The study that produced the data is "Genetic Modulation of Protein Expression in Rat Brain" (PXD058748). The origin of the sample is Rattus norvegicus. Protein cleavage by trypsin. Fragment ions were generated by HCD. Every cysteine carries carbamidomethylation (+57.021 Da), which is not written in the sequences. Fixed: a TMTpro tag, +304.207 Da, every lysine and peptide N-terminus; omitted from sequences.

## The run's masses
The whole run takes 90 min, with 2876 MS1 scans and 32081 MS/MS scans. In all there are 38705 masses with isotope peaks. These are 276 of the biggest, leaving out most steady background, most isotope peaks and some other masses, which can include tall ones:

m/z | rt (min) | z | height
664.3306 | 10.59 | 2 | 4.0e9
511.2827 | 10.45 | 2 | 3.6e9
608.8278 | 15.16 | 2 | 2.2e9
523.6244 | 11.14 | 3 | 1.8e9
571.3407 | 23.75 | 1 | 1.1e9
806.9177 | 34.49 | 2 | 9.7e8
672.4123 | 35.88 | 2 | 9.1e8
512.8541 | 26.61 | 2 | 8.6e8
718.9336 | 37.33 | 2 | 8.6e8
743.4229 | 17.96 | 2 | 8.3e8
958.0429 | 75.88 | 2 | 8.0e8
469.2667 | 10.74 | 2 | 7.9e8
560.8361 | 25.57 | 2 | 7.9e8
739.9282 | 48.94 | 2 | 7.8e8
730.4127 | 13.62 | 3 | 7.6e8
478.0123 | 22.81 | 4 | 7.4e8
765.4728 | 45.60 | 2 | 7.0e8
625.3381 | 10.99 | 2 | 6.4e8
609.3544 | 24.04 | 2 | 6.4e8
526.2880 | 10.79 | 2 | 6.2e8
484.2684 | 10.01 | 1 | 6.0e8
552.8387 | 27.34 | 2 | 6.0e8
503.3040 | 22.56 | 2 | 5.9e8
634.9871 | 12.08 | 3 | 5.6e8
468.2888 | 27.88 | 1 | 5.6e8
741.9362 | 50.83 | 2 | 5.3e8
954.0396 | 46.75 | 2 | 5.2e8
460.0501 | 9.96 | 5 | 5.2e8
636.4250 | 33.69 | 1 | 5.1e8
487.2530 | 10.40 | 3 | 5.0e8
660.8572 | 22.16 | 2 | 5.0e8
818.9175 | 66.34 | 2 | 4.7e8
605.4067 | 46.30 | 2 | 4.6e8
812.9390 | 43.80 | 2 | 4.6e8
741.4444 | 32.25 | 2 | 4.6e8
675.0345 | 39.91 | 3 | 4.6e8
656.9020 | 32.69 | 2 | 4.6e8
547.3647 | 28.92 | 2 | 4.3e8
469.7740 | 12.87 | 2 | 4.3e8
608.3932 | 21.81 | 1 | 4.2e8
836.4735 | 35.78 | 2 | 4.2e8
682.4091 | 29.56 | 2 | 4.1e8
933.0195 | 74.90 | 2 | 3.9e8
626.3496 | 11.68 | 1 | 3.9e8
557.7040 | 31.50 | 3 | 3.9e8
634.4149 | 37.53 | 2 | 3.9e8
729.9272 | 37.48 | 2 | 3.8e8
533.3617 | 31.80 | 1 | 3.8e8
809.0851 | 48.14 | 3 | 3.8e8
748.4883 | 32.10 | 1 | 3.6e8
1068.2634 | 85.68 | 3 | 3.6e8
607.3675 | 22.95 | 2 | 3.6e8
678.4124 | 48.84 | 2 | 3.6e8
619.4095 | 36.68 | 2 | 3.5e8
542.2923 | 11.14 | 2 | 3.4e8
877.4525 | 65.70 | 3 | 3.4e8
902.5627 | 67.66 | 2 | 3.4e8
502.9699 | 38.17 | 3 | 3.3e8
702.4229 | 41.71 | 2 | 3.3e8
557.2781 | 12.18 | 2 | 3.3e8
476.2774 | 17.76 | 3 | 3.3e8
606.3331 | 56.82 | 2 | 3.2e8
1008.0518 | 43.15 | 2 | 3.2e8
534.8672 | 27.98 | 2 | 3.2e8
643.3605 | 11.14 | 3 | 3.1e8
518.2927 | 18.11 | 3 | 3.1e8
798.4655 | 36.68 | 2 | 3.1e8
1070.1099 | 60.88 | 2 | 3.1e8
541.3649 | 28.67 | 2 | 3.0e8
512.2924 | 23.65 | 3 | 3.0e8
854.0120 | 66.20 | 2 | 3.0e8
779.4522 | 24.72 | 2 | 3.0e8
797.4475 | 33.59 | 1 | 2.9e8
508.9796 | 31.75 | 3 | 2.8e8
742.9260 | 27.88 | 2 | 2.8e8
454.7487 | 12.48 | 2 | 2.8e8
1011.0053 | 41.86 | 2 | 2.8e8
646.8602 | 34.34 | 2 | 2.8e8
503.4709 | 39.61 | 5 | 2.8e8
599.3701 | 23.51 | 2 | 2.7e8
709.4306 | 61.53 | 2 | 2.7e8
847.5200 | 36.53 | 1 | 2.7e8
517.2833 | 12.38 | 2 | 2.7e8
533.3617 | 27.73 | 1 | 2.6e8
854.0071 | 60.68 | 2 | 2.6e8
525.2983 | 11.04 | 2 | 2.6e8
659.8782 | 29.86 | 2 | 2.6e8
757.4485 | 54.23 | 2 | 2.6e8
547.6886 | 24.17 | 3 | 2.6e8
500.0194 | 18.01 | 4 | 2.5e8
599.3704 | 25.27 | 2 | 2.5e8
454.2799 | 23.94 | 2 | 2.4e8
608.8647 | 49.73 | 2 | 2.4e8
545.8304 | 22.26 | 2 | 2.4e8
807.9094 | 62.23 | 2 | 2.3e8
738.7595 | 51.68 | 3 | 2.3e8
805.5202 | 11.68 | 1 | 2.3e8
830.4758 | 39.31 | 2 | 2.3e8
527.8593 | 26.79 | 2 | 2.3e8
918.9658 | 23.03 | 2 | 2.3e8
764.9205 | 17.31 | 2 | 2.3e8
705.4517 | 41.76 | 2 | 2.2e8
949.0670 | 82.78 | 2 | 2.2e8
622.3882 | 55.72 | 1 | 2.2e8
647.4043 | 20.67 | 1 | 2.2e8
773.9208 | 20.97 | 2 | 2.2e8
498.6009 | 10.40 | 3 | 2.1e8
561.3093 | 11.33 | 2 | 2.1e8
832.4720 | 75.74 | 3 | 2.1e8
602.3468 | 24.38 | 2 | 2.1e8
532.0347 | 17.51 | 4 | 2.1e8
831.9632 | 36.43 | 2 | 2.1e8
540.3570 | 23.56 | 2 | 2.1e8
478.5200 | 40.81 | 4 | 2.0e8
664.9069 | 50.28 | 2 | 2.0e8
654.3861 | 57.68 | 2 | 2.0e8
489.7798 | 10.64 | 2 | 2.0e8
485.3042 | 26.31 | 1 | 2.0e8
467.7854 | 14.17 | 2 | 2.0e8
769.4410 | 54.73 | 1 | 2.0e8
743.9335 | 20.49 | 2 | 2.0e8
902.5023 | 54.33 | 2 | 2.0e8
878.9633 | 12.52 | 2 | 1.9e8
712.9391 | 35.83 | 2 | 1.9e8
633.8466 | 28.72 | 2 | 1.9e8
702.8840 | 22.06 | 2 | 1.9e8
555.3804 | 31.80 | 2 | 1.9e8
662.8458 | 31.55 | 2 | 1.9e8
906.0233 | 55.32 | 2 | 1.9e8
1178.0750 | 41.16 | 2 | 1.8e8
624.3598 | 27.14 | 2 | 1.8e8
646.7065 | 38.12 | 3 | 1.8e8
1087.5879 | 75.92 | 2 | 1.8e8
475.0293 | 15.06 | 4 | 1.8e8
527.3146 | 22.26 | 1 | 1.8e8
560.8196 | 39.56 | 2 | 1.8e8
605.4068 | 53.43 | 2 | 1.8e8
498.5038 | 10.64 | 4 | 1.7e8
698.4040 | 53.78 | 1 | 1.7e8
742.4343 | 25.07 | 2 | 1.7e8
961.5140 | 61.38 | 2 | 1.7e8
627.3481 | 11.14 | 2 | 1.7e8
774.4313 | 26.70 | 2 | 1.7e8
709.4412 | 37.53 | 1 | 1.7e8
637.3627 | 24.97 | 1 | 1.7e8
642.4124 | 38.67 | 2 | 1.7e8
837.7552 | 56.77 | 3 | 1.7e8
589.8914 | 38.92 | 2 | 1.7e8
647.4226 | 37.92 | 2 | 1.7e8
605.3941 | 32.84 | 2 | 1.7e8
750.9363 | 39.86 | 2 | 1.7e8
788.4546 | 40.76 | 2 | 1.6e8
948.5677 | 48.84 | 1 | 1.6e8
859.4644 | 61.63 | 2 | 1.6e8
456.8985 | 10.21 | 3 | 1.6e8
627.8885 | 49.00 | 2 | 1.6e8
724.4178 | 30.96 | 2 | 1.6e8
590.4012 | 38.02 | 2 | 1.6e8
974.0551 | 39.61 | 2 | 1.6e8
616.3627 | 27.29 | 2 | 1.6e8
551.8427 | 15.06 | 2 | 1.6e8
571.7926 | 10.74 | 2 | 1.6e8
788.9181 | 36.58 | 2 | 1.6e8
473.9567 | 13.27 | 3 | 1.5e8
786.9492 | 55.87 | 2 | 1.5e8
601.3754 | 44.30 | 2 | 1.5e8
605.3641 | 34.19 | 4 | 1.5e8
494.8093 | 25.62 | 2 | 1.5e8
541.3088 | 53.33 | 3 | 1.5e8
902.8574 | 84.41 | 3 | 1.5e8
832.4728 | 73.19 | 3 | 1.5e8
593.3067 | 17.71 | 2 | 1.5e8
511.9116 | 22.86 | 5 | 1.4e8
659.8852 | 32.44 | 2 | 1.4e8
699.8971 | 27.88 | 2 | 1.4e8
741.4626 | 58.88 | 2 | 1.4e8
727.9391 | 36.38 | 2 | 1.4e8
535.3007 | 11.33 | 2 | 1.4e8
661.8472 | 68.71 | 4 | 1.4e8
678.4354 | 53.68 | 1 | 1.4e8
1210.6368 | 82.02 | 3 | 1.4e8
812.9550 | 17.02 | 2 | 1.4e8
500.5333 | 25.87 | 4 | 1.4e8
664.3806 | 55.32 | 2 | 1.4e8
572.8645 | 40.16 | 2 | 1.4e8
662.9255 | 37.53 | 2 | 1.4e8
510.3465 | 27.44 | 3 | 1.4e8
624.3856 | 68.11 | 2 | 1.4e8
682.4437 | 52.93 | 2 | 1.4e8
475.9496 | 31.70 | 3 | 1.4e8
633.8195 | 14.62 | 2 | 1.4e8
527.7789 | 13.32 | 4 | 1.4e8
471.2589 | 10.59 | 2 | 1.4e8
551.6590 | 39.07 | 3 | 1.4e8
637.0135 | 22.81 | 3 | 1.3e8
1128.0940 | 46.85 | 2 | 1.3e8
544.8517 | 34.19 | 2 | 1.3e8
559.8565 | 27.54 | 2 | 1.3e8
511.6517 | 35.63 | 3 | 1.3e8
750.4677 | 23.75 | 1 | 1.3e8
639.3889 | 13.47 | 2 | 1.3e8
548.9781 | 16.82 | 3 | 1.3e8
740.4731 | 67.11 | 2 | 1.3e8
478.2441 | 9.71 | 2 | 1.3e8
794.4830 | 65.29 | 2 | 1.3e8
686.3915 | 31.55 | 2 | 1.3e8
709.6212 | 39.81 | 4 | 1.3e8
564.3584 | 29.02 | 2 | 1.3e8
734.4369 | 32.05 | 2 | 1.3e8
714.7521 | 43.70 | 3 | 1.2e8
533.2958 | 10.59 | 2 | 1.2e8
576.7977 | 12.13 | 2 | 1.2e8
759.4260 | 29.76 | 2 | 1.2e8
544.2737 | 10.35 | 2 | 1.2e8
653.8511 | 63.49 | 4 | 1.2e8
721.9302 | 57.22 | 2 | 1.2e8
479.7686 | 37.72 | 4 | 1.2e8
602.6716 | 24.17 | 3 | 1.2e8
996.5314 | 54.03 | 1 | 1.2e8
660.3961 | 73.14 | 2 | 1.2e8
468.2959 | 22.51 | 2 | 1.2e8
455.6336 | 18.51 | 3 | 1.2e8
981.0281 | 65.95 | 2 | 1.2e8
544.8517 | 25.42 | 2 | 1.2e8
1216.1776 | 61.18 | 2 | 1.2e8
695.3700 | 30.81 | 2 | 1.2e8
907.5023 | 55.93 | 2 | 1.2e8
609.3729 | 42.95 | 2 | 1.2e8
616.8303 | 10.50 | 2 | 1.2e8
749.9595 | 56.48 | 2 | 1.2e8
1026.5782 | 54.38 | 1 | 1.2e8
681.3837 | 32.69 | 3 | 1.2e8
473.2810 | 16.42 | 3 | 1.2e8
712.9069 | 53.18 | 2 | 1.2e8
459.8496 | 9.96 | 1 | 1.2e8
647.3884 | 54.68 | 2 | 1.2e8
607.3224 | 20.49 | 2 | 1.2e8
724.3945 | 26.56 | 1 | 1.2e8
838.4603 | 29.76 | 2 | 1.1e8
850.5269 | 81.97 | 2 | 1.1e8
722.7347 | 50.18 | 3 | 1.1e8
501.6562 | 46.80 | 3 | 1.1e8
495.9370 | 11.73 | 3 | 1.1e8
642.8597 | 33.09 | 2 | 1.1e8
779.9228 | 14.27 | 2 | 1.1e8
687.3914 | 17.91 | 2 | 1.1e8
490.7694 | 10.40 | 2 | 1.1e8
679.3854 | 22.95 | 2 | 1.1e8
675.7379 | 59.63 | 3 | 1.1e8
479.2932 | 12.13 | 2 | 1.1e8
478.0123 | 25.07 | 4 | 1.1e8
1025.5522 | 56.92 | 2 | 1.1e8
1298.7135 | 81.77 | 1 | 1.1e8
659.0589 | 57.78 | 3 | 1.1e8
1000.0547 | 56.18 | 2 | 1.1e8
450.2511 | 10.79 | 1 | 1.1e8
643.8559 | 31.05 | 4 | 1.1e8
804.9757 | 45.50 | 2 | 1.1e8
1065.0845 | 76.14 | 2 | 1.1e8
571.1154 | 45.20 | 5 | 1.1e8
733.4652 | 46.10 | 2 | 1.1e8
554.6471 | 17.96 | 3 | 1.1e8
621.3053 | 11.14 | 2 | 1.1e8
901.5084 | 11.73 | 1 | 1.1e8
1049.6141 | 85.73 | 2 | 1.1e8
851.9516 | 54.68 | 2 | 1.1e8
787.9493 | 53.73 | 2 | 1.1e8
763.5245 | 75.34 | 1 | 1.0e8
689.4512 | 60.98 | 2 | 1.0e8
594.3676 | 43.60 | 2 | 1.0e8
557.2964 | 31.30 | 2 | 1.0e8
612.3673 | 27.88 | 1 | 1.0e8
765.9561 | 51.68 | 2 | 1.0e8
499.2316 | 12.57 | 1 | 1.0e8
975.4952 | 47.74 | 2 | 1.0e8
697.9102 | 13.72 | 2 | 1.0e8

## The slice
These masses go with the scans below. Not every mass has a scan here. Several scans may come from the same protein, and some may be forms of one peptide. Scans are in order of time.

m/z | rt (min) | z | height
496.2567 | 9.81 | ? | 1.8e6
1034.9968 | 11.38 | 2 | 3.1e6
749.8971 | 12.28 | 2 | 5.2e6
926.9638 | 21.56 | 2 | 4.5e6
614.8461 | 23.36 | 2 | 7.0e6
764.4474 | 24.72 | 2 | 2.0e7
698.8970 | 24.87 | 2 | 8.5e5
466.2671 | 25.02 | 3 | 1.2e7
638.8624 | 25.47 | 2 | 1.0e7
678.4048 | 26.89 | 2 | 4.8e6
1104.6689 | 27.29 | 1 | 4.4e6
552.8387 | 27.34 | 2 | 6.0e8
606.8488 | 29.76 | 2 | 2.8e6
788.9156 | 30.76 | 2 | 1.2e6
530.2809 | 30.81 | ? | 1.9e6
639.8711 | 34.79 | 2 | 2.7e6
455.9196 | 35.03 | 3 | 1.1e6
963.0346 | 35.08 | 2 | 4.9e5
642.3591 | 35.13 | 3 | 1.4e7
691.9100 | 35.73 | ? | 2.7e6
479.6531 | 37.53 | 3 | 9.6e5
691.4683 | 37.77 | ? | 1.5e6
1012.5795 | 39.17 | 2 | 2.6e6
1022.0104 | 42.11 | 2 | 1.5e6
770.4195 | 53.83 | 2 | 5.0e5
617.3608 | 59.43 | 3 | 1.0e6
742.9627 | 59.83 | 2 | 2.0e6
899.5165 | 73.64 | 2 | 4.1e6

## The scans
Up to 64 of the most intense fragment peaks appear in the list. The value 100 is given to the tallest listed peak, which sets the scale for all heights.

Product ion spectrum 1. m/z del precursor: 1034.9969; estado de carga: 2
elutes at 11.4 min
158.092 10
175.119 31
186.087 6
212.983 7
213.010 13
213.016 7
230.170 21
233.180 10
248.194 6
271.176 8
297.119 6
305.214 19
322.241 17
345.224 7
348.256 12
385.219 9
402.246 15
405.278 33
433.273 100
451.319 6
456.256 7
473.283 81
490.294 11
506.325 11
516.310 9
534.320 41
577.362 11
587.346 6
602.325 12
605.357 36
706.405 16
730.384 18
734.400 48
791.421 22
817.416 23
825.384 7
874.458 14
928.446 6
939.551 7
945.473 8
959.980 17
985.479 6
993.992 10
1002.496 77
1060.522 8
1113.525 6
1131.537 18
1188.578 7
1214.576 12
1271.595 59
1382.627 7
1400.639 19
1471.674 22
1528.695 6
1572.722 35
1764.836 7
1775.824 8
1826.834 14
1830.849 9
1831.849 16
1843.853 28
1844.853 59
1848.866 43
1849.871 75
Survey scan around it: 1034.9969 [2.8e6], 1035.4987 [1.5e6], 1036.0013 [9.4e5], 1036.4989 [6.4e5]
Likeliest peptide: QTAEGM[Oxidation]EGQSQEAGGLR
Est. probability: 99%
Protein: Mono-ADP ribosylhydrolase 2 (Macrod2, A0A8I5ZYG2)
Assignments: 175.119 y1; 345.224 y3; 402.246 y4; 473.283 y5; 602.325 y6; 730.384 y7; 817.416 y8; 945.473 y9; 1002.496 y10; 1131.537 y11; 433.273 b1; 534.320 b2; 605.357 b3; 734.400 b4; 791.421 b5; 158.092 y1-NH3; 271.176 y2-NH3; 385.219 y4-NH3; 456.256 y5-NH3; 928.446 y9-NH3; 1113.525 y11-H2O; 1214.576 y12-CH4SO; 1271.595 y13-CH4SO; 1400.639 y14-CH4SO; 1471.674 y15-CH4SO; 1572.722 y16-CH4SO; 516.310 b2-H2O; 587.346 b3-H2O; 874.458 b6-CH4SO; 1060.522 b8-CH4SO; 1188.578 b9-CH4SO; 405.278 a1; 506.325 a2; 577.362 a3; 706.405 a4; 186.087 GQ internal; 305.214 whole tag

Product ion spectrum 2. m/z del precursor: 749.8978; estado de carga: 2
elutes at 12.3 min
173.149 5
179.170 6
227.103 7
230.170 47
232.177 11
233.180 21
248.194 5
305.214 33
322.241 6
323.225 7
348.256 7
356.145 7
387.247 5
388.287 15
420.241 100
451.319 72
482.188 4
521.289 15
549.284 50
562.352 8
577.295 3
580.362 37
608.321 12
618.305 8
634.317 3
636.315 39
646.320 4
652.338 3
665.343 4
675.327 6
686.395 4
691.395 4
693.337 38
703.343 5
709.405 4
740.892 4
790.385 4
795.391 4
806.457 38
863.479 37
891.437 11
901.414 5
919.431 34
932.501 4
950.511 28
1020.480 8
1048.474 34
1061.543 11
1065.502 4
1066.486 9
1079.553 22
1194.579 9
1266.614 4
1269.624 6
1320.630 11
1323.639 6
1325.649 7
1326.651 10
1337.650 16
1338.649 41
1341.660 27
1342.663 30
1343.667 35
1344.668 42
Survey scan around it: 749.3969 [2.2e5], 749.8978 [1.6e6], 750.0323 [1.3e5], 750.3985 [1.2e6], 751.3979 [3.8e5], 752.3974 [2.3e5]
Likeliest peptide: DESGPEEK
Est. probability: 99%
Protein: Mono-ADP ribosylhydrolase 2 (Macrod2, A0A8I5ZYG2)
Assignments: 451.319 y1; 580.362 y2; 709.405 y3; 806.457 y4; 863.479 y5; 950.511 y6; 1079.553 y7; 420.241 b1; 549.284 b2; 636.315 b3; 693.337 b4; 790.385 b5; 919.431 b6; 1048.474 b7; 562.352 y2-H2O; 691.395 y3-H2O; 932.501 y6-H2O; 1061.543 y7-H2O; 618.305 b3-H2O; 675.327 b4-H2O; 901.414 b6-H2O; 521.289 a2; 608.321 a3; 665.343 a4; 891.437 a6; 1020.480 a7; 740.892 p-H2O++; 227.103 PE internal; 356.145 PEE internal; 305.214 whole tag

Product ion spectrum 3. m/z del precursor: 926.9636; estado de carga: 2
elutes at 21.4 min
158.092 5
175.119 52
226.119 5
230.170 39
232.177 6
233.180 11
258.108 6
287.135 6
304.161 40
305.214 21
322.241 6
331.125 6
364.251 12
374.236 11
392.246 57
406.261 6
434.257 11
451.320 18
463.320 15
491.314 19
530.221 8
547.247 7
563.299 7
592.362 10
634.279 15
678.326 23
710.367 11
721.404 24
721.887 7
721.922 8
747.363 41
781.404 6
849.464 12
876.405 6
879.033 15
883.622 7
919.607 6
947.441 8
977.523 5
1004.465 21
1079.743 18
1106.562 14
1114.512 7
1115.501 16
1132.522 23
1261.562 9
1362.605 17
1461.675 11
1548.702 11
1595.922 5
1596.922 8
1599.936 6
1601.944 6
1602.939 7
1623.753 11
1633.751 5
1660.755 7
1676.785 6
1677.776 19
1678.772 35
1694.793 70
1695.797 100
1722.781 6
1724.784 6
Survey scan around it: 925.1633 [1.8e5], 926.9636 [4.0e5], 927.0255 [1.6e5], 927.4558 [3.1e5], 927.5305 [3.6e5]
Likeliest peptide: SVTEQGAELSNEER
Est. probability: 99%
Protein: 14-3-3 protein zeta/delta (Ywhaz, P63102)
Assignments: 175.119 y1; 304.161 y2; 547.247 y4; 634.279 y5; 747.363 y6; 876.405 y7; 947.441 y8; 1004.465 y9; 1132.522 y10; 1261.562 y11; 1362.605 y12; 1461.675 y13; 392.246 b1; 491.314 b2; 592.362 b3; 721.404 b4; 849.464 b5; 977.523 b7; 1106.562 b8; 158.092 y1-NH3; 287.135 y2-NH3; 530.221 y4-NH3; 1114.512 y10-H2O; 1115.501 y10-NH3; 364.251 a1; 463.320 a2; 258.108 EQ internal; 331.125 SNE internal; 305.214 whole tag

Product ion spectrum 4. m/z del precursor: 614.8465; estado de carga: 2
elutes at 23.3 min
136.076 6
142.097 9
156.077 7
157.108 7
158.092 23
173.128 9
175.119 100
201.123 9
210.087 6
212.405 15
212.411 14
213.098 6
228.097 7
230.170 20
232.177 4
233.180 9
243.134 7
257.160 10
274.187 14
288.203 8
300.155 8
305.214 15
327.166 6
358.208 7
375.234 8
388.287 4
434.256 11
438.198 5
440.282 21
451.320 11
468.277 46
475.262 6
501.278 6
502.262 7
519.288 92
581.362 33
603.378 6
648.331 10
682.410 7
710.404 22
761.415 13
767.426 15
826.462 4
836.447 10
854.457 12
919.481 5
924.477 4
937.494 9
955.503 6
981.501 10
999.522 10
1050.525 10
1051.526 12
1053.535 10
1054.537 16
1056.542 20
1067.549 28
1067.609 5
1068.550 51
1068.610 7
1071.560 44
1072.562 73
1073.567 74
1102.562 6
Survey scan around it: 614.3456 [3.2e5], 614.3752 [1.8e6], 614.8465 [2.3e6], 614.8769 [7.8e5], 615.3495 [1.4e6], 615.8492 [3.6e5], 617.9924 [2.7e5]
Likeliest peptide: YLEGSTVR
Est. probability: 99%
Protein: Sushi domain containing 2 (Susd2, A0A0G2K0Q8)
Assignments: 175.119 y1; 274.187 y2; 375.234 y3; 519.288 y5; 648.331 y6; 761.415 y7; 468.277 b1; 581.362 b2; 710.404 b3; 767.426 b4; 854.457 b5; 955.503 b6; 157.108 y1-H2O; 158.092 y1-NH3; 257.160 y2-NH3; 358.208 y3-NH3; 501.278 y5-H2O; 502.262 y5-NH3; 836.447 b5-H2O; 937.494 b6-H2O; 440.282 a1; 682.410 a3; 826.462 a5; 173.128 TV-CO internal; 201.123 TV internal; 243.134 LE internal; 300.155 LEG internal; 136.076 imm. Y; 305.214 whole tag

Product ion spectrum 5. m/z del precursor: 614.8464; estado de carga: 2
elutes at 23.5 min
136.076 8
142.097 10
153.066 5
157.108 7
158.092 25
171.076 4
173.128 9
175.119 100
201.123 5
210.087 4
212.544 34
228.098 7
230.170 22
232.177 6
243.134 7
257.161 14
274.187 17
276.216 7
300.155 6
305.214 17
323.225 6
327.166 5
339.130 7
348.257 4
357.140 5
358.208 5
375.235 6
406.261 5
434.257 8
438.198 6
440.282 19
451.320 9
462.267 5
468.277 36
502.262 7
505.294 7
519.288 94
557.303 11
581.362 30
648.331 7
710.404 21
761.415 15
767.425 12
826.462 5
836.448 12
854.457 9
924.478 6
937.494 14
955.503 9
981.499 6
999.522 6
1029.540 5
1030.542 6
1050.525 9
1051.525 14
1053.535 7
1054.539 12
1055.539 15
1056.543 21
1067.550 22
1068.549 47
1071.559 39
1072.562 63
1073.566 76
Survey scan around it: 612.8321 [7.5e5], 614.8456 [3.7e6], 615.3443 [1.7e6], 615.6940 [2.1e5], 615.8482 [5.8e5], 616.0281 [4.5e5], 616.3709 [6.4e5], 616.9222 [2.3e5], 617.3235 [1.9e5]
Same precursor as scan 4 and at about the same time. Recurring here: scan 4's b5, b6, y1, y2, y3, y5, y6 and y7.
Likeliest peptide: YLEGSTVR
Est. probability: 99%
Protein: Sushi domain containing 2 (Susd2, A0A0G2K0Q8)
Assignments: 175.119 y1; 274.187 y2; 375.235 y3; 462.267 y4; 519.288 y5; 648.331 y6; 761.415 y7; 468.277 b1; 581.362 b2; 710.404 b3; 767.425 b4; 854.457 b5; 955.503 b6; 157.108 y1-H2O; 158.092 y1-NH3; 257.161 y2-NH3; 358.208 y3-NH3; 502.262 y5-NH3; 836.448 b5-H2O; 937.494 b6-H2O; 440.282 a1; 826.462 a5; 173.128 TV-CO internal; 201.123 TV internal; 243.134 LE internal; 300.155 LEG internal; 136.076 imm. Y; 305.214 whole tag

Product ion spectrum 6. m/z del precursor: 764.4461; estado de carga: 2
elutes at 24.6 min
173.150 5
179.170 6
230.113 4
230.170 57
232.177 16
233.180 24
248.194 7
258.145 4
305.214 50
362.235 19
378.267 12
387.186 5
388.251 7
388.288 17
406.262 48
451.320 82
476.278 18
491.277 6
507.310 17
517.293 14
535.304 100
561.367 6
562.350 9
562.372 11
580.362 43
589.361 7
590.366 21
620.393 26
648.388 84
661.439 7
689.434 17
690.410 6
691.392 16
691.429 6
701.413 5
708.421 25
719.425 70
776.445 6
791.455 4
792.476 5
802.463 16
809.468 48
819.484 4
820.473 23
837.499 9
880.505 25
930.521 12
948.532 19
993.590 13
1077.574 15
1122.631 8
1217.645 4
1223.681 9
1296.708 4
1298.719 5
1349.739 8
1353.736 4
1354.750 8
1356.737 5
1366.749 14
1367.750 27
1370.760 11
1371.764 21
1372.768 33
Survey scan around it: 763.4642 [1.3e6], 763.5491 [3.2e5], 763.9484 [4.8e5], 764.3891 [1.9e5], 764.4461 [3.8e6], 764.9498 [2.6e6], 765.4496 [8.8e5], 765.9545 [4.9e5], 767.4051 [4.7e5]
Likeliest peptide: TELATQEK
Est. probability: 99%
Protein: Plectin (Plec, P30427)
Assignments: 451.320 y1; 580.362 y2; 708.421 y3; 809.468 y4; 880.505 y5; 993.590 y6; 1122.631 y7; 406.262 b1; 535.304 b2; 648.388 b3; 719.425 b4; 820.473 b5; 948.532 b6; 1077.574 b7; 562.350 y2-H2O; 690.410 y3-H2O; 691.392 y3-NH3; 791.455 y4-H2O; 517.293 b2-H2O; 701.413 b4-H2O; 802.463 b5-H2O; 930.521 b6-H2O; 378.267 a1; 507.310 a2; 620.393 a3; 691.429 a4; 792.476 a5; 230.113 TQ internal; 305.214 whole tag

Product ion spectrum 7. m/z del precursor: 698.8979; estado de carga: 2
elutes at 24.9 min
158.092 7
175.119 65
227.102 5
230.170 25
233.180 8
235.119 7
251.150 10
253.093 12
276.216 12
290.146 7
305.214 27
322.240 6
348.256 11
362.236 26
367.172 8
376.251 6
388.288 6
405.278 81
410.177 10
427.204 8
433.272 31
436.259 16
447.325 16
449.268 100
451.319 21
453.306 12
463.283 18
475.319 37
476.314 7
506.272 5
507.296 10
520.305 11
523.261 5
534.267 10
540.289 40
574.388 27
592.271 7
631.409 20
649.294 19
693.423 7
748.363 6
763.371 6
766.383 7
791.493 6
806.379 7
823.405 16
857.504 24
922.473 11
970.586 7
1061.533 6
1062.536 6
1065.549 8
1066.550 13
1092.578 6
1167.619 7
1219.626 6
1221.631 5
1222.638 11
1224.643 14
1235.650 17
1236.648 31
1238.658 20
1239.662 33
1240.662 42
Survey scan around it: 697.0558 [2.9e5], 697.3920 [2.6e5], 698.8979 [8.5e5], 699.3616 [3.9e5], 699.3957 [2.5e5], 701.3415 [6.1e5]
Likeliest peptide: GLVGPELHDR
Est. probability: 99%
Protein: Plectin (Plec, P30427)
Assignments: 175.119 y1; 290.146 y2; 427.204 y3; 540.289 y4; 766.383 y6; 823.405 y7; 922.473 y8; 362.236 b1; 475.319 b2; 574.388 b3; 631.409 b4; 857.504 b6; 970.586 b7; 158.092 y1-NH3; 410.177 y3-NH3; 523.261 y4-NH3; 806.379 y7-NH3; 447.325 a2; 592.271 PELHD internal; 305.214 whole tag

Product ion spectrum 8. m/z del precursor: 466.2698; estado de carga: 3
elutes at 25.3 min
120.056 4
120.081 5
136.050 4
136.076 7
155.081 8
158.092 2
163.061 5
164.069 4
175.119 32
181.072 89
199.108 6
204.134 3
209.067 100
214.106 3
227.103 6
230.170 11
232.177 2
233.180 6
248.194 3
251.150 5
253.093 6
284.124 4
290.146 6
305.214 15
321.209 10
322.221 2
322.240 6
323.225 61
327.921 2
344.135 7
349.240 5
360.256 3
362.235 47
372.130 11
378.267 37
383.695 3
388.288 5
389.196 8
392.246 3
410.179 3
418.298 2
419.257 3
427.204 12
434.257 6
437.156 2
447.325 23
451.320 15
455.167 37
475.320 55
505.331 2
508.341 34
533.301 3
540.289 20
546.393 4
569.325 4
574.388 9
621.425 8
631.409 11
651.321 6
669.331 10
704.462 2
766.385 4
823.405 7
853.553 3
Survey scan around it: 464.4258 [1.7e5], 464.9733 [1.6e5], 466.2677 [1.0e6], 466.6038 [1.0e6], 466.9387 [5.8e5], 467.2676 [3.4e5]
The same neutral mass as scan 7, in a different charge state and at about the same time. Shared peaks include scan 7's b3, b4, y1, y2, y3, y4, y6 and y7.
Likeliest peptide: GLVGPELHDR
Est. probability: 90%
Protein: Plectin (Plec, P30427)
Assignments: 175.119 y1; 290.146 y2; 427.204 y3; 214.106 y3++; 540.289 y4; 669.331 y5; 766.385 y6; 383.695 y6++; 823.405 y7; 362.235 b1; 475.320 b2; 574.388 b3; 631.409 b4; 158.092 y1-NH3; 410.179 y3-NH3; 651.321 y5-H2O; 447.325 a2; 546.393 a3; 284.124 GPE internal; 305.214 whole tag

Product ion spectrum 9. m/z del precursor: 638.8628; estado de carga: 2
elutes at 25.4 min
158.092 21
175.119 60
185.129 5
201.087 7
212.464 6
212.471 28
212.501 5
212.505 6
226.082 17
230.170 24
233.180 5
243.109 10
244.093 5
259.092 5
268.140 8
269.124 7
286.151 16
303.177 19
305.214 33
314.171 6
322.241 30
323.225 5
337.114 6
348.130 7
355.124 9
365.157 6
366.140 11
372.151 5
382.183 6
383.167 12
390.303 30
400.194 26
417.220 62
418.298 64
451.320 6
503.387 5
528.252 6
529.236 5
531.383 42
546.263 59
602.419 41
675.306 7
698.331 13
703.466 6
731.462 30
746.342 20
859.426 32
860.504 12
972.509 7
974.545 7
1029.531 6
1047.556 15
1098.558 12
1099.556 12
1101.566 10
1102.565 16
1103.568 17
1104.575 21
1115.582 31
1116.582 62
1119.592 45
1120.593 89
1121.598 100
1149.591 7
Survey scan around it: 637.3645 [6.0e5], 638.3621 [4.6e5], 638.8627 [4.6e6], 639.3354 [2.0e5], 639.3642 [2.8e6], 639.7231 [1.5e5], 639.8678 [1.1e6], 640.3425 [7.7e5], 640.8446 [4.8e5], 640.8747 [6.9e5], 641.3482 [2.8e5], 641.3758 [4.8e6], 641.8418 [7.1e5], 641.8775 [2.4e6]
Likeliest peptide: LLAEENQR
Est. probability: 99%
Protein: Plectin (Plec, P30427)
Assignments: 175.119 y1; 303.177 y2; 417.220 y3; 546.263 y4; 675.306 y5; 746.342 y6; 859.426 y7; 418.298 b1; 531.383 b2; 602.419 b3; 731.462 b4; 860.504 b5; 974.545 b6; 158.092 y1-NH3; 286.151 y2-NH3; 400.194 y3-NH3; 528.252 y4-H2O; 529.236 y4-NH3; 390.303 a1; 503.387 a2; 703.466 a4; 185.129 LA internal; 201.087 AE internal; 226.082 EN-H2O internal; 243.109 NQ internal; 244.093 EN internal; 259.092 EE internal; 314.171 LAE internal; 372.151 ENQ internal; 305.214 whole tag

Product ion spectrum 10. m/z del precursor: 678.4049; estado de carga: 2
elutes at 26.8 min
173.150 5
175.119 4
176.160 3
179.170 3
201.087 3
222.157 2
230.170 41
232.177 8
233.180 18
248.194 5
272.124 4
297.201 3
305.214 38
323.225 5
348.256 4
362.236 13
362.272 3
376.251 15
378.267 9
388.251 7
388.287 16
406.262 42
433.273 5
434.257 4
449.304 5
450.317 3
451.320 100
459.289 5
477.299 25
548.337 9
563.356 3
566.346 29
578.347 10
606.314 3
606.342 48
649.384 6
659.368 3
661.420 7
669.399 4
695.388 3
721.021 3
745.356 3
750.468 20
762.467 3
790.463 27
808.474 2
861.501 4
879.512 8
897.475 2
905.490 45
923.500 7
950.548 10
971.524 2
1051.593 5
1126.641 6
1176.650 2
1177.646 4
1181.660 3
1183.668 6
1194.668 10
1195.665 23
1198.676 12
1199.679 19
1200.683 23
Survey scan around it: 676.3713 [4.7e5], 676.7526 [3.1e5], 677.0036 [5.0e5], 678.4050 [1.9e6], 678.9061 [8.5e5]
Likeliest peptide: TAEALDK
Est. probability: 55%
Next best: anything else 45%
Protein: Long-chain-fatty-acid--CoA ligase 1 (Acsl1, P18163), if the peptide is right
Assignments: 451.320 y1; 566.346 y2; 750.468 y4; 879.512 y5; 950.548 y6; 406.262 b1; 477.299 b2; 606.342 b3; 790.463 b5; 905.490 b6; 548.337 y2-H2O; 661.420 y3-H2O; 861.501 y5-H2O; 459.289 b2-H2O; 659.368 b4-H2O; 378.267 a1; 449.304 a2; 578.347 a3; 762.467 a5; 669.399 p-H2O++; 201.087 AE internal; 272.124 AEA internal; 305.214 whole tag

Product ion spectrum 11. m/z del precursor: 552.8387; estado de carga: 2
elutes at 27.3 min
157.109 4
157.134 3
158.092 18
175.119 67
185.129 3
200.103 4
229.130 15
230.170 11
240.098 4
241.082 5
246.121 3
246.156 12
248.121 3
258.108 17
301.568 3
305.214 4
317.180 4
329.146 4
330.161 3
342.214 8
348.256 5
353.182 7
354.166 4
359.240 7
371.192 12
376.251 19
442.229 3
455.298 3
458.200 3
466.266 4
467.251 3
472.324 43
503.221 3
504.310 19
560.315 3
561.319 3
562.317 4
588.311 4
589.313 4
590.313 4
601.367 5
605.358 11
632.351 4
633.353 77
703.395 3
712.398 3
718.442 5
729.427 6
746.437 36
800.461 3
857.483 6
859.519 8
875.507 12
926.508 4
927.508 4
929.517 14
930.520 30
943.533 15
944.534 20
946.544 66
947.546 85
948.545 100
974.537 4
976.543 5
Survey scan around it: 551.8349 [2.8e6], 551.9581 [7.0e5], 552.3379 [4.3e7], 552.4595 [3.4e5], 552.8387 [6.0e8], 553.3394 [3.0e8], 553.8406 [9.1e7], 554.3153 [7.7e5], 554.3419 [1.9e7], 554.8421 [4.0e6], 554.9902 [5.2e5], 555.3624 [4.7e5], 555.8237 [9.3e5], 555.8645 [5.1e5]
Likeliest peptide: AQEILAR
Est. probability: 99%
Protein: Sodium/potassium-transporting ATPase subunit alpha-3 (Atp1a3, P06687)
Assignments: 175.119 y1; 246.156 y2; 359.240 y3; 472.324 y4; 601.367 y5; 729.427 y6; 376.251 b1; 504.310 b2; 633.353 b3; 746.437 b4; 859.519 b5; 157.109 y1-H2O; 158.092 y1-NH3; 229.130 y2-NH3; 342.214 y3-NH3; 455.298 y4-NH3; 712.398 y6-NH3; 348.256 a1; 605.358 a3; 718.442 a4; 157.134 LA-CO internal; 185.129 LA internal; 240.098 QE-H2O internal; 258.108 QE internal; 353.182 QEI-H2O internal; 371.192 QEI internal; 305.214 whole tag

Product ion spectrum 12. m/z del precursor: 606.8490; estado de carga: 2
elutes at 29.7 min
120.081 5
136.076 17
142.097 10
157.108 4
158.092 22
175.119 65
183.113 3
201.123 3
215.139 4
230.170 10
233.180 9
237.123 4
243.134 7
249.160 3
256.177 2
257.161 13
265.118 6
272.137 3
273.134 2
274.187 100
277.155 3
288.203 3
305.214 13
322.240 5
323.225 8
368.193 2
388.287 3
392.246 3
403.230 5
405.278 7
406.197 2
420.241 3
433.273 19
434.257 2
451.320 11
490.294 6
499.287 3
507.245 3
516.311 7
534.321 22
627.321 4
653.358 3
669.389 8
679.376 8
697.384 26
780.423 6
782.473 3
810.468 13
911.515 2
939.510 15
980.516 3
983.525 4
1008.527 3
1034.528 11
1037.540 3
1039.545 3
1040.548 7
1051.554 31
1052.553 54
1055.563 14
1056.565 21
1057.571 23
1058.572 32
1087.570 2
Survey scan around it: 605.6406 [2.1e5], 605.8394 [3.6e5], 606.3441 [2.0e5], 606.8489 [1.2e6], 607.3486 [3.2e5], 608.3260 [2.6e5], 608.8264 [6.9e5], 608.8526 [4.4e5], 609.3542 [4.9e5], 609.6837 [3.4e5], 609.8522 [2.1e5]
Likeliest peptide: QTYLEVR
Est. probability: 99%
Protein: Rho guanine nucleotide exchange factor 33 (Arhgef33, A0ABK0L5X8)
Assignments: 175.119 y1; 274.187 y2; 403.230 y3; 516.311 y4; 679.376 y5; 780.423 y6; 433.273 b1; 534.321 b2; 697.384 b3; 810.468 b4; 939.510 b5; 157.108 y1-H2O; 158.092 y1-NH3; 256.177 y2-H2O; 257.161 y2-NH3; 499.287 y4-NH3; 405.278 a1; 669.389 a3; 782.473 a4; 911.515 a5; 215.139 LE-CO internal; 237.123 TY-CO internal; 243.134 LE internal; 249.160 YL-CO internal; 265.118 TY internal; 277.155 YL internal; 406.197 YLE internal; 507.245 TYLE internal; 136.076 imm. Y; 305.214 whole tag

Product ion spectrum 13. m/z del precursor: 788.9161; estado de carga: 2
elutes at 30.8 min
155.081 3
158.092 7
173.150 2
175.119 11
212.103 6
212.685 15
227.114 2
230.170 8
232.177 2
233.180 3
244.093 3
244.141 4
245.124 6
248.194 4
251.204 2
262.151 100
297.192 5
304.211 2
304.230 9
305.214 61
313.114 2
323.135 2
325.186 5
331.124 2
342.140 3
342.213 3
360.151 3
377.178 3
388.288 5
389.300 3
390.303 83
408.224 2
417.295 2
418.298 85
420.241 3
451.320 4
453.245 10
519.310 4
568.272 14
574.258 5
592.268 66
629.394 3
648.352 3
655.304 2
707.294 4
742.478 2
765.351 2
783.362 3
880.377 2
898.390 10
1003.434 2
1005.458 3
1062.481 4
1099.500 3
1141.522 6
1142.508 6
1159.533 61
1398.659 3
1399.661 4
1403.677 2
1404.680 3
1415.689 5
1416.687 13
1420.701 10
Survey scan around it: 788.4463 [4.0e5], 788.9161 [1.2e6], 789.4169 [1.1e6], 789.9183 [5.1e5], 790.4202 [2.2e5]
Likeliest peptide: IPGGLQDSQDSR
Est. probability: 99%
Protein: YLP motif-containing protein 1 (Ylpm1, A0A0G2JYQ3)
Assignments: 175.119 y1; 262.151 y2; 377.178 y3; 592.268 y5; 707.294 y6; 1005.458 y9; 1062.481 y10; 1159.533 y11; 418.298 b1; 629.394 b4; 742.478 b5; 158.092 y1-NH3; 244.141 y2-H2O; 245.124 y2-NH3; 360.151 y3-NH3; 574.258 y5-H2O; 1141.522 y11-H2O; 1142.508 y11-NH3; 390.303 a1; 155.081 PG internal; 212.103 PGG internal; 244.093 QD internal; 313.114 QDS-H2O internal; 325.186 PGGL internal; 331.124 QDS internal; 453.245 PGGLQ internal; 568.272 PGGLQD internal; 305.214 whole tag

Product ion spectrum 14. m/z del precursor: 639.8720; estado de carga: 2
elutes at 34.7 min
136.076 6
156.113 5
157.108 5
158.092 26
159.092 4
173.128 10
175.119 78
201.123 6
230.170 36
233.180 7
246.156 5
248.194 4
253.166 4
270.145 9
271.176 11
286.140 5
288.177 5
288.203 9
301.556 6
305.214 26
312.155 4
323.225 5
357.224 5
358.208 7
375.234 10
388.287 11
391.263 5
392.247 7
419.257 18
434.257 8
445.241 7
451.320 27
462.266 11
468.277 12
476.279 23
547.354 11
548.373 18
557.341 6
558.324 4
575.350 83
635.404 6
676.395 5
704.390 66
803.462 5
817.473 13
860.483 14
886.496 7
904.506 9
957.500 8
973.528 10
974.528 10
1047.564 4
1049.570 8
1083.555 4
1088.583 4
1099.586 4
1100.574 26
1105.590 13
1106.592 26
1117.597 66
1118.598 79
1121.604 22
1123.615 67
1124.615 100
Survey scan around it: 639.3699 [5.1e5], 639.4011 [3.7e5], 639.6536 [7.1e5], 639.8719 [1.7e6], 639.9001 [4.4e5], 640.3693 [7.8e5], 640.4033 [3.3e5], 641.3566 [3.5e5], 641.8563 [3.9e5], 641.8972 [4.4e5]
Likeliest peptide: NGVELSSLR
Est. probability: 99%
Protein: GRIP1-associated protein 1 (Gripap1, Q9JHZ4)
Assignments: 175.119 y1; 288.203 y2; 375.234 y3; 462.266 y4; 288.177 y5++; 803.462 y7; 860.483 y8; 419.257 b1; 476.279 b2; 575.350 b3; 704.390 b4; 817.473 b5; 904.506 b6; 157.108 y1-H2O; 158.092 y1-NH3; 271.176 y2-NH3; 357.224 y3-H2O; 358.208 y3-NH3; 445.241 y4-NH3; 557.341 b3-H2O; 558.324 b3-NH3; 886.496 b6-H2O; 973.528 b7-H2O; 391.263 a1; 547.354 a3; 676.395 a4; 173.128 LS-CO internal; 201.123 LS internal; 286.140 GVE internal; 305.214 whole tag; 974.528 b7-H2O isotope

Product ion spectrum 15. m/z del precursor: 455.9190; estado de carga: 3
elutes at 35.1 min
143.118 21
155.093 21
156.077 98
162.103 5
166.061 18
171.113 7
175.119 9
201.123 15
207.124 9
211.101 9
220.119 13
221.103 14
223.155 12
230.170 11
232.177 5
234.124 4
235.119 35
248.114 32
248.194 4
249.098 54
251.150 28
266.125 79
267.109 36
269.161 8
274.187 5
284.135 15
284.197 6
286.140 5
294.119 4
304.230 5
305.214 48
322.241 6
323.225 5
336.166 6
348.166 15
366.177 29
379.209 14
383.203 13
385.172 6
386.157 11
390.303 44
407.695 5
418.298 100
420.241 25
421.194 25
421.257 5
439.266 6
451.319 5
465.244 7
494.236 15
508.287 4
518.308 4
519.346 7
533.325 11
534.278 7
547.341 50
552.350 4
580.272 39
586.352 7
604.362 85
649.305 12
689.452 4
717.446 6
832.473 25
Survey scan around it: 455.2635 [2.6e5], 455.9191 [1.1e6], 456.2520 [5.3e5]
Likeliest peptide: LEGLDIHQH
Est. probability: 99%
Protein: Golgi apparatus membrane protein TVP23 homolog (Tvp23a, A6K4K0)
Assignments: 156.077 y1; 284.135 y2; 421.194 y3; 211.101 y3++; 534.278 y4; 649.305 y5; 418.298 b1; 547.341 b2; 604.362 b3; 717.446 b4; 832.473 b5; 266.125 y2-H2O; 267.109 y2-NH3; 586.352 b3-H2O; 390.303 a1; 519.346 a2; 689.452 a4; 143.118 GL-CO internal; 171.113 GL internal; 223.155 IH-CO internal; 251.150 IH internal; 286.140 GLD internal; 366.177 DIH internal; 379.209 IHQ internal; 494.236 DIHQ internal; 305.214 whole tag

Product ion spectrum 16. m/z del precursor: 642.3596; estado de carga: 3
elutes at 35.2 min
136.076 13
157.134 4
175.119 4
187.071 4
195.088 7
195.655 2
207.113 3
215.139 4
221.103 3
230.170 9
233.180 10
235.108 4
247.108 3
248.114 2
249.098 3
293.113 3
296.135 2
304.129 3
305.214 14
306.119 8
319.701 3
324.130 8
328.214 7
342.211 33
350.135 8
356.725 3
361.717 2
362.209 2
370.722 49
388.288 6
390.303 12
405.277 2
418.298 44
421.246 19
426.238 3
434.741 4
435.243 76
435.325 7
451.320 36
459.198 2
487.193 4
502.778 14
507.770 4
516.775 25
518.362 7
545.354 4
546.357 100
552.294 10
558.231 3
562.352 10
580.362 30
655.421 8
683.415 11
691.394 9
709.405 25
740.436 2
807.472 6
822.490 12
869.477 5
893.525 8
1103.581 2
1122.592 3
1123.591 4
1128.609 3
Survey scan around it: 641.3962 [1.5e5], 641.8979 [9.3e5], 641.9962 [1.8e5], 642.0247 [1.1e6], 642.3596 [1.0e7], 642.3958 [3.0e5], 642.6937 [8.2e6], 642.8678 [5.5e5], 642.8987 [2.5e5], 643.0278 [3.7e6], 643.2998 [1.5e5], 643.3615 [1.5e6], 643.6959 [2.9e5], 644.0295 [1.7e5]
Likeliest peptide: IQHGEYALEEK
Est. probability: 99%
Protein: Rho guanine nucleotide exchange factor 33 (Arhgef33, A0ABK0L5X8)
Assignments: 451.320 y1; 580.362 y2; 709.405 y3; 822.490 y4; 893.525 y5; 418.298 b1; 546.357 b2; 683.415 b3; 342.211 b3++; 740.436 b4; 370.722 b4++; 869.477 b5; 435.243 b5++; 516.775 b6++; 1103.581 b7; 552.294 b7++; 562.352 y2-H2O; 691.394 y3-H2O; 361.717 b4-H2O++; 362.209 b4-NH3++; 426.238 b5-H2O++; 507.770 b6-H2O++; 390.303 a1; 518.362 a2; 655.421 a3; 187.071 GE internal; 195.088 HG internal; 207.113 YA-CO internal; 235.108 YA internal; 293.113 EY internal; 306.119 HGE-H2O internal; 324.130 HGE internal; 350.135 GEY internal; 487.193 HGEY internal; 136.076 imm. Y; 305.214 whole tag

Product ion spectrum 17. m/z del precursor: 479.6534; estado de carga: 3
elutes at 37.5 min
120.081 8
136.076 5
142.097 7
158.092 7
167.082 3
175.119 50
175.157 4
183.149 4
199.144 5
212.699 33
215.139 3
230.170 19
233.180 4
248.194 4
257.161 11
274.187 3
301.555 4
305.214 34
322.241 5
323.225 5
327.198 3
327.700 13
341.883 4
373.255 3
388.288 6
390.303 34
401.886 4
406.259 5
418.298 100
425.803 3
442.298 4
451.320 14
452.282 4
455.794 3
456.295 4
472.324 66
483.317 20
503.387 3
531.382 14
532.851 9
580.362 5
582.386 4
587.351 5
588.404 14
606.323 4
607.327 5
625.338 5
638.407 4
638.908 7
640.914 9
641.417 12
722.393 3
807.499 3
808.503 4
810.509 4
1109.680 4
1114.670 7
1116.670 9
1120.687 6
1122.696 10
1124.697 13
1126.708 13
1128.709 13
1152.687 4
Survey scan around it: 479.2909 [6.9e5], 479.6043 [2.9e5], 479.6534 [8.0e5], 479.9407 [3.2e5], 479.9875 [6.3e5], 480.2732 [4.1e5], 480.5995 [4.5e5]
Likeliest peptide: KLDVVVR
Est. probability: 85%
Next best: anything else 15%
Protein: Neurabin-2 (Ppp1r9b, O35274)
Assignments: 175.119 y1; 274.187 y2; 373.255 y3; 472.324 y4; 587.351 y5; 425.803 b2++; 483.317 b3++; 532.851 b4++; 582.386 b5++; 158.092 y1-NH3; 257.161 y2-NH3; 305.214 whole tag

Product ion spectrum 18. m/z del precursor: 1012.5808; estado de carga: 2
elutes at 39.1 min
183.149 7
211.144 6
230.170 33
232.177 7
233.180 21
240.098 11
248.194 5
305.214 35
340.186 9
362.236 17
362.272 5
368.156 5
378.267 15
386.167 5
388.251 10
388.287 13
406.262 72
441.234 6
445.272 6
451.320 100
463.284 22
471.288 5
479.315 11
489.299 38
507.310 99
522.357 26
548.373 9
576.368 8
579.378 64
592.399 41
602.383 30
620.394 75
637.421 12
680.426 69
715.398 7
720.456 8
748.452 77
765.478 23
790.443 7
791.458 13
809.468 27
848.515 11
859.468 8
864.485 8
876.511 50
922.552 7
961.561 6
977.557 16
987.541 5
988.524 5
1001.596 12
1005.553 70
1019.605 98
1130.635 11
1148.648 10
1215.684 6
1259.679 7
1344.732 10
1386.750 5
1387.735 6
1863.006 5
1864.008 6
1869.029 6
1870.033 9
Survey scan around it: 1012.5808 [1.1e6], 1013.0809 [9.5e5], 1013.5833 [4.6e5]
Likeliest peptide: TTIQQEPLETGAK
Est. probability: 99%
Protein: YLP motif-containing protein 1 (Ylpm1, A0A0G2JYQ3)
Assignments: 451.320 y1; 522.357 y2; 579.378 y3; 680.426 y4; 809.468 y5; 922.552 y6; 1019.605 y7; 1148.648 y8; 406.262 b1; 507.310 b2; 620.394 b3; 748.452 b4; 876.511 b5; 1005.553 b6; 1215.684 b8; 1344.732 b9; 791.458 y5-H2O; 1001.596 y7-H2O; 1130.635 y8-H2O; 1259.679 y9-NH3; 1386.750 y10-H2O; 1387.735 y10-NH3; 489.299 b2-H2O; 602.383 b3-H2O; 987.541 b6-H2O; 988.524 b6-NH3; 378.267 a1; 479.315 a2; 592.399 a3; 720.456 a4; 848.515 a5; 977.557 a6; 183.149 PL-CO internal; 211.144 PL internal; 340.186 EPL internal; 368.156 QQE-H2O internal; 386.167 QQE internal; 441.234 PLET internal; 305.214 whole tag

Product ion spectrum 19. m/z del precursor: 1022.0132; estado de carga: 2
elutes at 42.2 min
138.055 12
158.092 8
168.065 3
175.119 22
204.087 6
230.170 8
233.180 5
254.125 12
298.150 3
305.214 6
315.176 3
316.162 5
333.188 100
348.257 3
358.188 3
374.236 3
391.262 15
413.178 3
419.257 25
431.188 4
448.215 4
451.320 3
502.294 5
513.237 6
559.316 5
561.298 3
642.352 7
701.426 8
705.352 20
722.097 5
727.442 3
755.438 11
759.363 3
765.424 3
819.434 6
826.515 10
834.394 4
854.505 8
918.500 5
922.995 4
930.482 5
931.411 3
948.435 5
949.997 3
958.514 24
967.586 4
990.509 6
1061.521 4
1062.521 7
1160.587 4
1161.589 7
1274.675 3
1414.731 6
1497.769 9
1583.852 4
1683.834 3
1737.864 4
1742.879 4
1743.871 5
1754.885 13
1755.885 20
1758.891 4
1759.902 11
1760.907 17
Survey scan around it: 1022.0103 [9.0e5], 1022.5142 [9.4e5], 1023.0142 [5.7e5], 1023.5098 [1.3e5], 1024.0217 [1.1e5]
Likeliest peptide: NM[Oxidation]GM[Oxidation]IVINEGSLDGTR
Est. probability: 99%
Protein: Phospholipid-transporting ATPase (Atp8a1, A6JDA0)
Assignments: 175.119 y1; 333.188 y3; 448.215 y4; 561.298 y5; 705.352 y7; 834.394 y8; 948.435 y9; 1061.521 y10; 1160.587 y11; 419.257 b1; 158.092 y1-NH3; 315.176 y3-H2O; 316.162 y3-NH3; 431.188 y4-NH3; 931.411 y9-NH3; 502.294 b2-CH4SO; 559.316 b3-CH4SO; 819.434 b5-CH4SO; 918.500 b6-CH4SO; 1274.675 b9-CH4SO; 391.262 a1; 305.214 whole tag

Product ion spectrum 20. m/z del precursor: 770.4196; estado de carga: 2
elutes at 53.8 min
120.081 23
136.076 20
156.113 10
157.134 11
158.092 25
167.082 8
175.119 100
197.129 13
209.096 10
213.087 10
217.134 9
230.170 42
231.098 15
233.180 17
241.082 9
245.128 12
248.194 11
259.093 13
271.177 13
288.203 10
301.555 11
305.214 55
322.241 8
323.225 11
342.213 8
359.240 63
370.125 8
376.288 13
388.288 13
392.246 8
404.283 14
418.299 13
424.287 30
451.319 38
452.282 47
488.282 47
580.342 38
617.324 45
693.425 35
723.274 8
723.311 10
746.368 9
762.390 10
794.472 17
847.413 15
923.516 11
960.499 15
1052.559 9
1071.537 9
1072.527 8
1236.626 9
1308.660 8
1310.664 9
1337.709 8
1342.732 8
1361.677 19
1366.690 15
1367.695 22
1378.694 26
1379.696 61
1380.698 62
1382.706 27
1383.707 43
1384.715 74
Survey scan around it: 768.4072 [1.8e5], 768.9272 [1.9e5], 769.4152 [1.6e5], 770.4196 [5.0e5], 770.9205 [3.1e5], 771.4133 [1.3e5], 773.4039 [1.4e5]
Likeliest peptide: FQLTEEEALR
Est. probability: 99%
Protein: Deoxyribonuclease-1-like 1 (Dnase1l1, Q2QDE7)
Assignments: 175.119 y1; 288.203 y2; 359.240 y3; 488.282 y4; 617.324 y5; 746.368 y6; 847.413 y7; 960.499 y8; 452.282 b1; 580.342 b2; 693.425 b3; 794.472 b4; 923.516 b5; 1052.559 b6; 158.092 y1-NH3; 271.177 y2-NH3; 342.213 y3-NH3; 1071.537 y9-NH3; 424.287 a1; 213.087 TE-H2O internal; 231.098 TE internal; 241.082 EE-H2O internal; 259.093 EE internal; 120.081 imm. F; 305.214 whole tag

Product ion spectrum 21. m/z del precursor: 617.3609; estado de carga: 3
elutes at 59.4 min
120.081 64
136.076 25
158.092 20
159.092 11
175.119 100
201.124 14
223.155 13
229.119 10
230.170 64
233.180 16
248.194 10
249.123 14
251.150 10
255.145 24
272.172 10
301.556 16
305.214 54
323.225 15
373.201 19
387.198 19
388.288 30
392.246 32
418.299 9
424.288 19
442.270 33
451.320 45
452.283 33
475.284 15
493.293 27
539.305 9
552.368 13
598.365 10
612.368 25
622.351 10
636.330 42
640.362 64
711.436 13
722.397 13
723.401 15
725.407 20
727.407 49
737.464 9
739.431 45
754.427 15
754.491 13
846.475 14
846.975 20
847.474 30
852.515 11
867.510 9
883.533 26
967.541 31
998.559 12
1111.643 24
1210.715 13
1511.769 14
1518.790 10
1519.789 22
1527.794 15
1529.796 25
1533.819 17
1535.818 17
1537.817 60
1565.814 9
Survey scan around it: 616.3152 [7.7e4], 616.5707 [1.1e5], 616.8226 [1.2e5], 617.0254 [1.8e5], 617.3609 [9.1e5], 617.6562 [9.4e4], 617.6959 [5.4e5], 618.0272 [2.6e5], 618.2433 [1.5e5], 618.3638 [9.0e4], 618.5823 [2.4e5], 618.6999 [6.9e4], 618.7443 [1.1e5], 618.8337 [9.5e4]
Likeliest peptide: STFVLDEFKR
Est. probability: 99%
Protein: Elongation factor 1-gamma (Tut1, A0A8I6ADU1)
Assignments: 175.119 y1; 754.491 y3; 883.533 y4; 442.270 y4++; 998.559 y5; 1111.643 y6; 1210.715 y7; 392.246 b1; 493.293 b2; 640.362 b3; 739.431 b4; 852.515 b5; 967.541 b6; 158.092 y1-NH3; 737.464 y3-NH3; 475.284 b2-H2O; 622.351 b3-H2O; 612.368 a3; 711.436 a4; 120.081 imm. F; 305.214 whole tag

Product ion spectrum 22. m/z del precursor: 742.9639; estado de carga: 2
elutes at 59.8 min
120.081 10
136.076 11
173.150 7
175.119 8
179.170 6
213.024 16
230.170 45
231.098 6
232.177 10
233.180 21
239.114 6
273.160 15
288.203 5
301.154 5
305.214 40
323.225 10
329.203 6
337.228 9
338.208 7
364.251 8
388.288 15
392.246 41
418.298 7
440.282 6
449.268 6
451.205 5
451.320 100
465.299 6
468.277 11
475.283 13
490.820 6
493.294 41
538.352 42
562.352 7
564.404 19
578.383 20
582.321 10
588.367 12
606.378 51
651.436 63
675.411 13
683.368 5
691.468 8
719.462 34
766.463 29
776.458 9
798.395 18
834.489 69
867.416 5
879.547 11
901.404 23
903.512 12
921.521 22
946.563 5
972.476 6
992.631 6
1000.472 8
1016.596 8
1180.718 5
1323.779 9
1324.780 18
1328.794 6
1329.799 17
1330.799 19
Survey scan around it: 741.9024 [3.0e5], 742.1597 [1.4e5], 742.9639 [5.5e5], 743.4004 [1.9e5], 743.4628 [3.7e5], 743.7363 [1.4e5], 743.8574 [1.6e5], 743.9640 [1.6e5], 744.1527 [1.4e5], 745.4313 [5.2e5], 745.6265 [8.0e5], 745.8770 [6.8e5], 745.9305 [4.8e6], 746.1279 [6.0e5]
Likeliest peptide: STLVESLK
Est. probability: 99%
Protein: Death-associated protein kinase 1 (Dapk1, A0A0G2K5V8)
Assignments: 451.320 y1; 564.404 y2; 651.436 y3; 879.547 y5; 992.631 y6; 392.246 b1; 493.294 b2; 606.378 b3; 834.489 b5; 921.521 b6; 475.283 b2-H2O; 588.367 b3-H2O; 903.512 b6-H2O; 1016.596 b7-H2O; 364.251 a1; 465.299 a2; 578.383 a3; 305.214 whole tag

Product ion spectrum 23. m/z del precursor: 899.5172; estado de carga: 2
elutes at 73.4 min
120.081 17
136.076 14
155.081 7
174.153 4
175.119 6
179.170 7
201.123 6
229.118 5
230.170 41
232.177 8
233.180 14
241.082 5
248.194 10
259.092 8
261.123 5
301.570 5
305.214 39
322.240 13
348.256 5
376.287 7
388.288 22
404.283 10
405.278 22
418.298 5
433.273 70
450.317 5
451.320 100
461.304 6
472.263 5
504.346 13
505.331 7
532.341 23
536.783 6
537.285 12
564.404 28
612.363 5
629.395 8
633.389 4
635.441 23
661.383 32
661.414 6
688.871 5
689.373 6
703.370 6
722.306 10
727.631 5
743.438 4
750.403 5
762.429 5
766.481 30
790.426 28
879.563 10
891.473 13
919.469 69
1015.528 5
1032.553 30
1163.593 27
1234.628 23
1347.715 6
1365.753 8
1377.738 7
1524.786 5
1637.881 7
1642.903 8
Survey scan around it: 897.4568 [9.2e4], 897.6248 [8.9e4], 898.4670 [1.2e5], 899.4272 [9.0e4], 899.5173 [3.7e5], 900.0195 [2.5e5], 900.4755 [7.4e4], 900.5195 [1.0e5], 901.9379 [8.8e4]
Likeliest peptide: QVEEEIMALK
Est. probability: 99%
Protein: Plectin (Plec, P30427)
Assignments: 451.320 y1; 564.404 y2; 635.441 y3; 766.481 y4; 879.563 y5; 1365.753 y9; 433.273 b1; 532.341 b2; 661.383 b3; 790.426 b4; 919.469 b5; 1032.553 b6; 1163.593 b7; 1234.628 b8; 1347.715 b9; 1015.528 b6-NH3; 405.278 a1; 504.346 a2; 633.389 a3; 762.429 a4; 891.473 a5; 201.123 VE-CO internal; 229.118 VE internal; 241.082 EE-H2O internal; 259.092 EE internal; 305.214 whole tag

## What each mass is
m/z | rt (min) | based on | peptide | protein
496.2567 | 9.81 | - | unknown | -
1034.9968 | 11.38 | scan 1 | QTAEGM[Oxidation]EGQSQEAGGLR | Macrod2
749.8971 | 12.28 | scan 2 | DESGPEEK | Macrod2
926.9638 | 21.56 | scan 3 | SVTEQGAELSNEER | Ywhaz
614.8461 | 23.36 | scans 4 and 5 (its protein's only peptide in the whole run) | YLEGSTVR | Susd2 (rests on one peptide)
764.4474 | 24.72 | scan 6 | TELATQEK | Plec
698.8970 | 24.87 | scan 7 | GLVGPELHDR | Plec
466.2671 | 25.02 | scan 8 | GLVGPELHDR | Plec
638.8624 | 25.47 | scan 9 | LLAEENQR | Plec
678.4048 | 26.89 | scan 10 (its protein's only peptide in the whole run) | TAEALDK (uncertain) | Acsl1, if the peptide is right (rests on one peptide)
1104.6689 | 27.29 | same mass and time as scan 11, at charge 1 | AQEILAR | Atp1a3
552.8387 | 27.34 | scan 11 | AQEILAR | Atp1a3
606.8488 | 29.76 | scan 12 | QTYLEVR | Arhgef33
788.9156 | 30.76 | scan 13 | IPGGLQDSQDSR | Ylpm1
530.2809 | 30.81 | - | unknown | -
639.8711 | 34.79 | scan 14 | NGVELSSLR | Gripap1
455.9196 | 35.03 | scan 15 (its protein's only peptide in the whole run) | LEGLDIHQH | Tvp23a (rests on one peptide)
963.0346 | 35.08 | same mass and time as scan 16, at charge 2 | IQHGEYALEEK | Arhgef33
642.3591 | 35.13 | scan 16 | IQHGEYALEEK | Arhgef33
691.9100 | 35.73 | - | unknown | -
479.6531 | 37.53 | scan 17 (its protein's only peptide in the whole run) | KLDVVVR | Ppp1r9b (rests on one peptide)
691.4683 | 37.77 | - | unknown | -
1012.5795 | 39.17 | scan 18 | TTIQQEPLETGAK | Ylpm1
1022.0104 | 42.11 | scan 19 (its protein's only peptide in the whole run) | NM[Oxidation]GM[Oxidation]IVINEGSLDGTR | Atp8a1 (rests on one peptide)
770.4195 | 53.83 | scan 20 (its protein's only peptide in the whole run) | FQLTEEEALR | Dnase1l1 (rests on one peptide)
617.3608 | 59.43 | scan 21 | STFVLDEFKR | Tut1
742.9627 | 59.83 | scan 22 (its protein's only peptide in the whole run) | STLVESLK | Dapk1 (rests on one peptide)
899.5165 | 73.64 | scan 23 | QVEEEIMALK | Plec

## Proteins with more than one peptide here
- Scans 1 and 2: 2 peptides of Mono-ADP ribosylhydrolase 2 (Macrod2, A0A8I5ZYG2). These scans cover residues 291-315 of its 481 residues.
- Scans 6, 7, 8, 9 and 23: 4 peptides of Plectin (Plec, P30427). These scans cover residues 2062-2071, 2560-2567, 2726-2733 and 3891-3900 of its 4687 residues.
- Scans 12 and 16: 2 peptides of Rho guanine nucleotide exchange factor 33 (Arhgef33, A0ABK0L5X8). These scans cover residues 47-57 and 785-791 of its 874 residues.
- Scans 13 and 18: 2 peptides of YLP motif-containing protein 1 (Ylpm1, A0A0G2JYQ3). These scans cover residues 257-269 and 1077-1088 of its 2131 residues.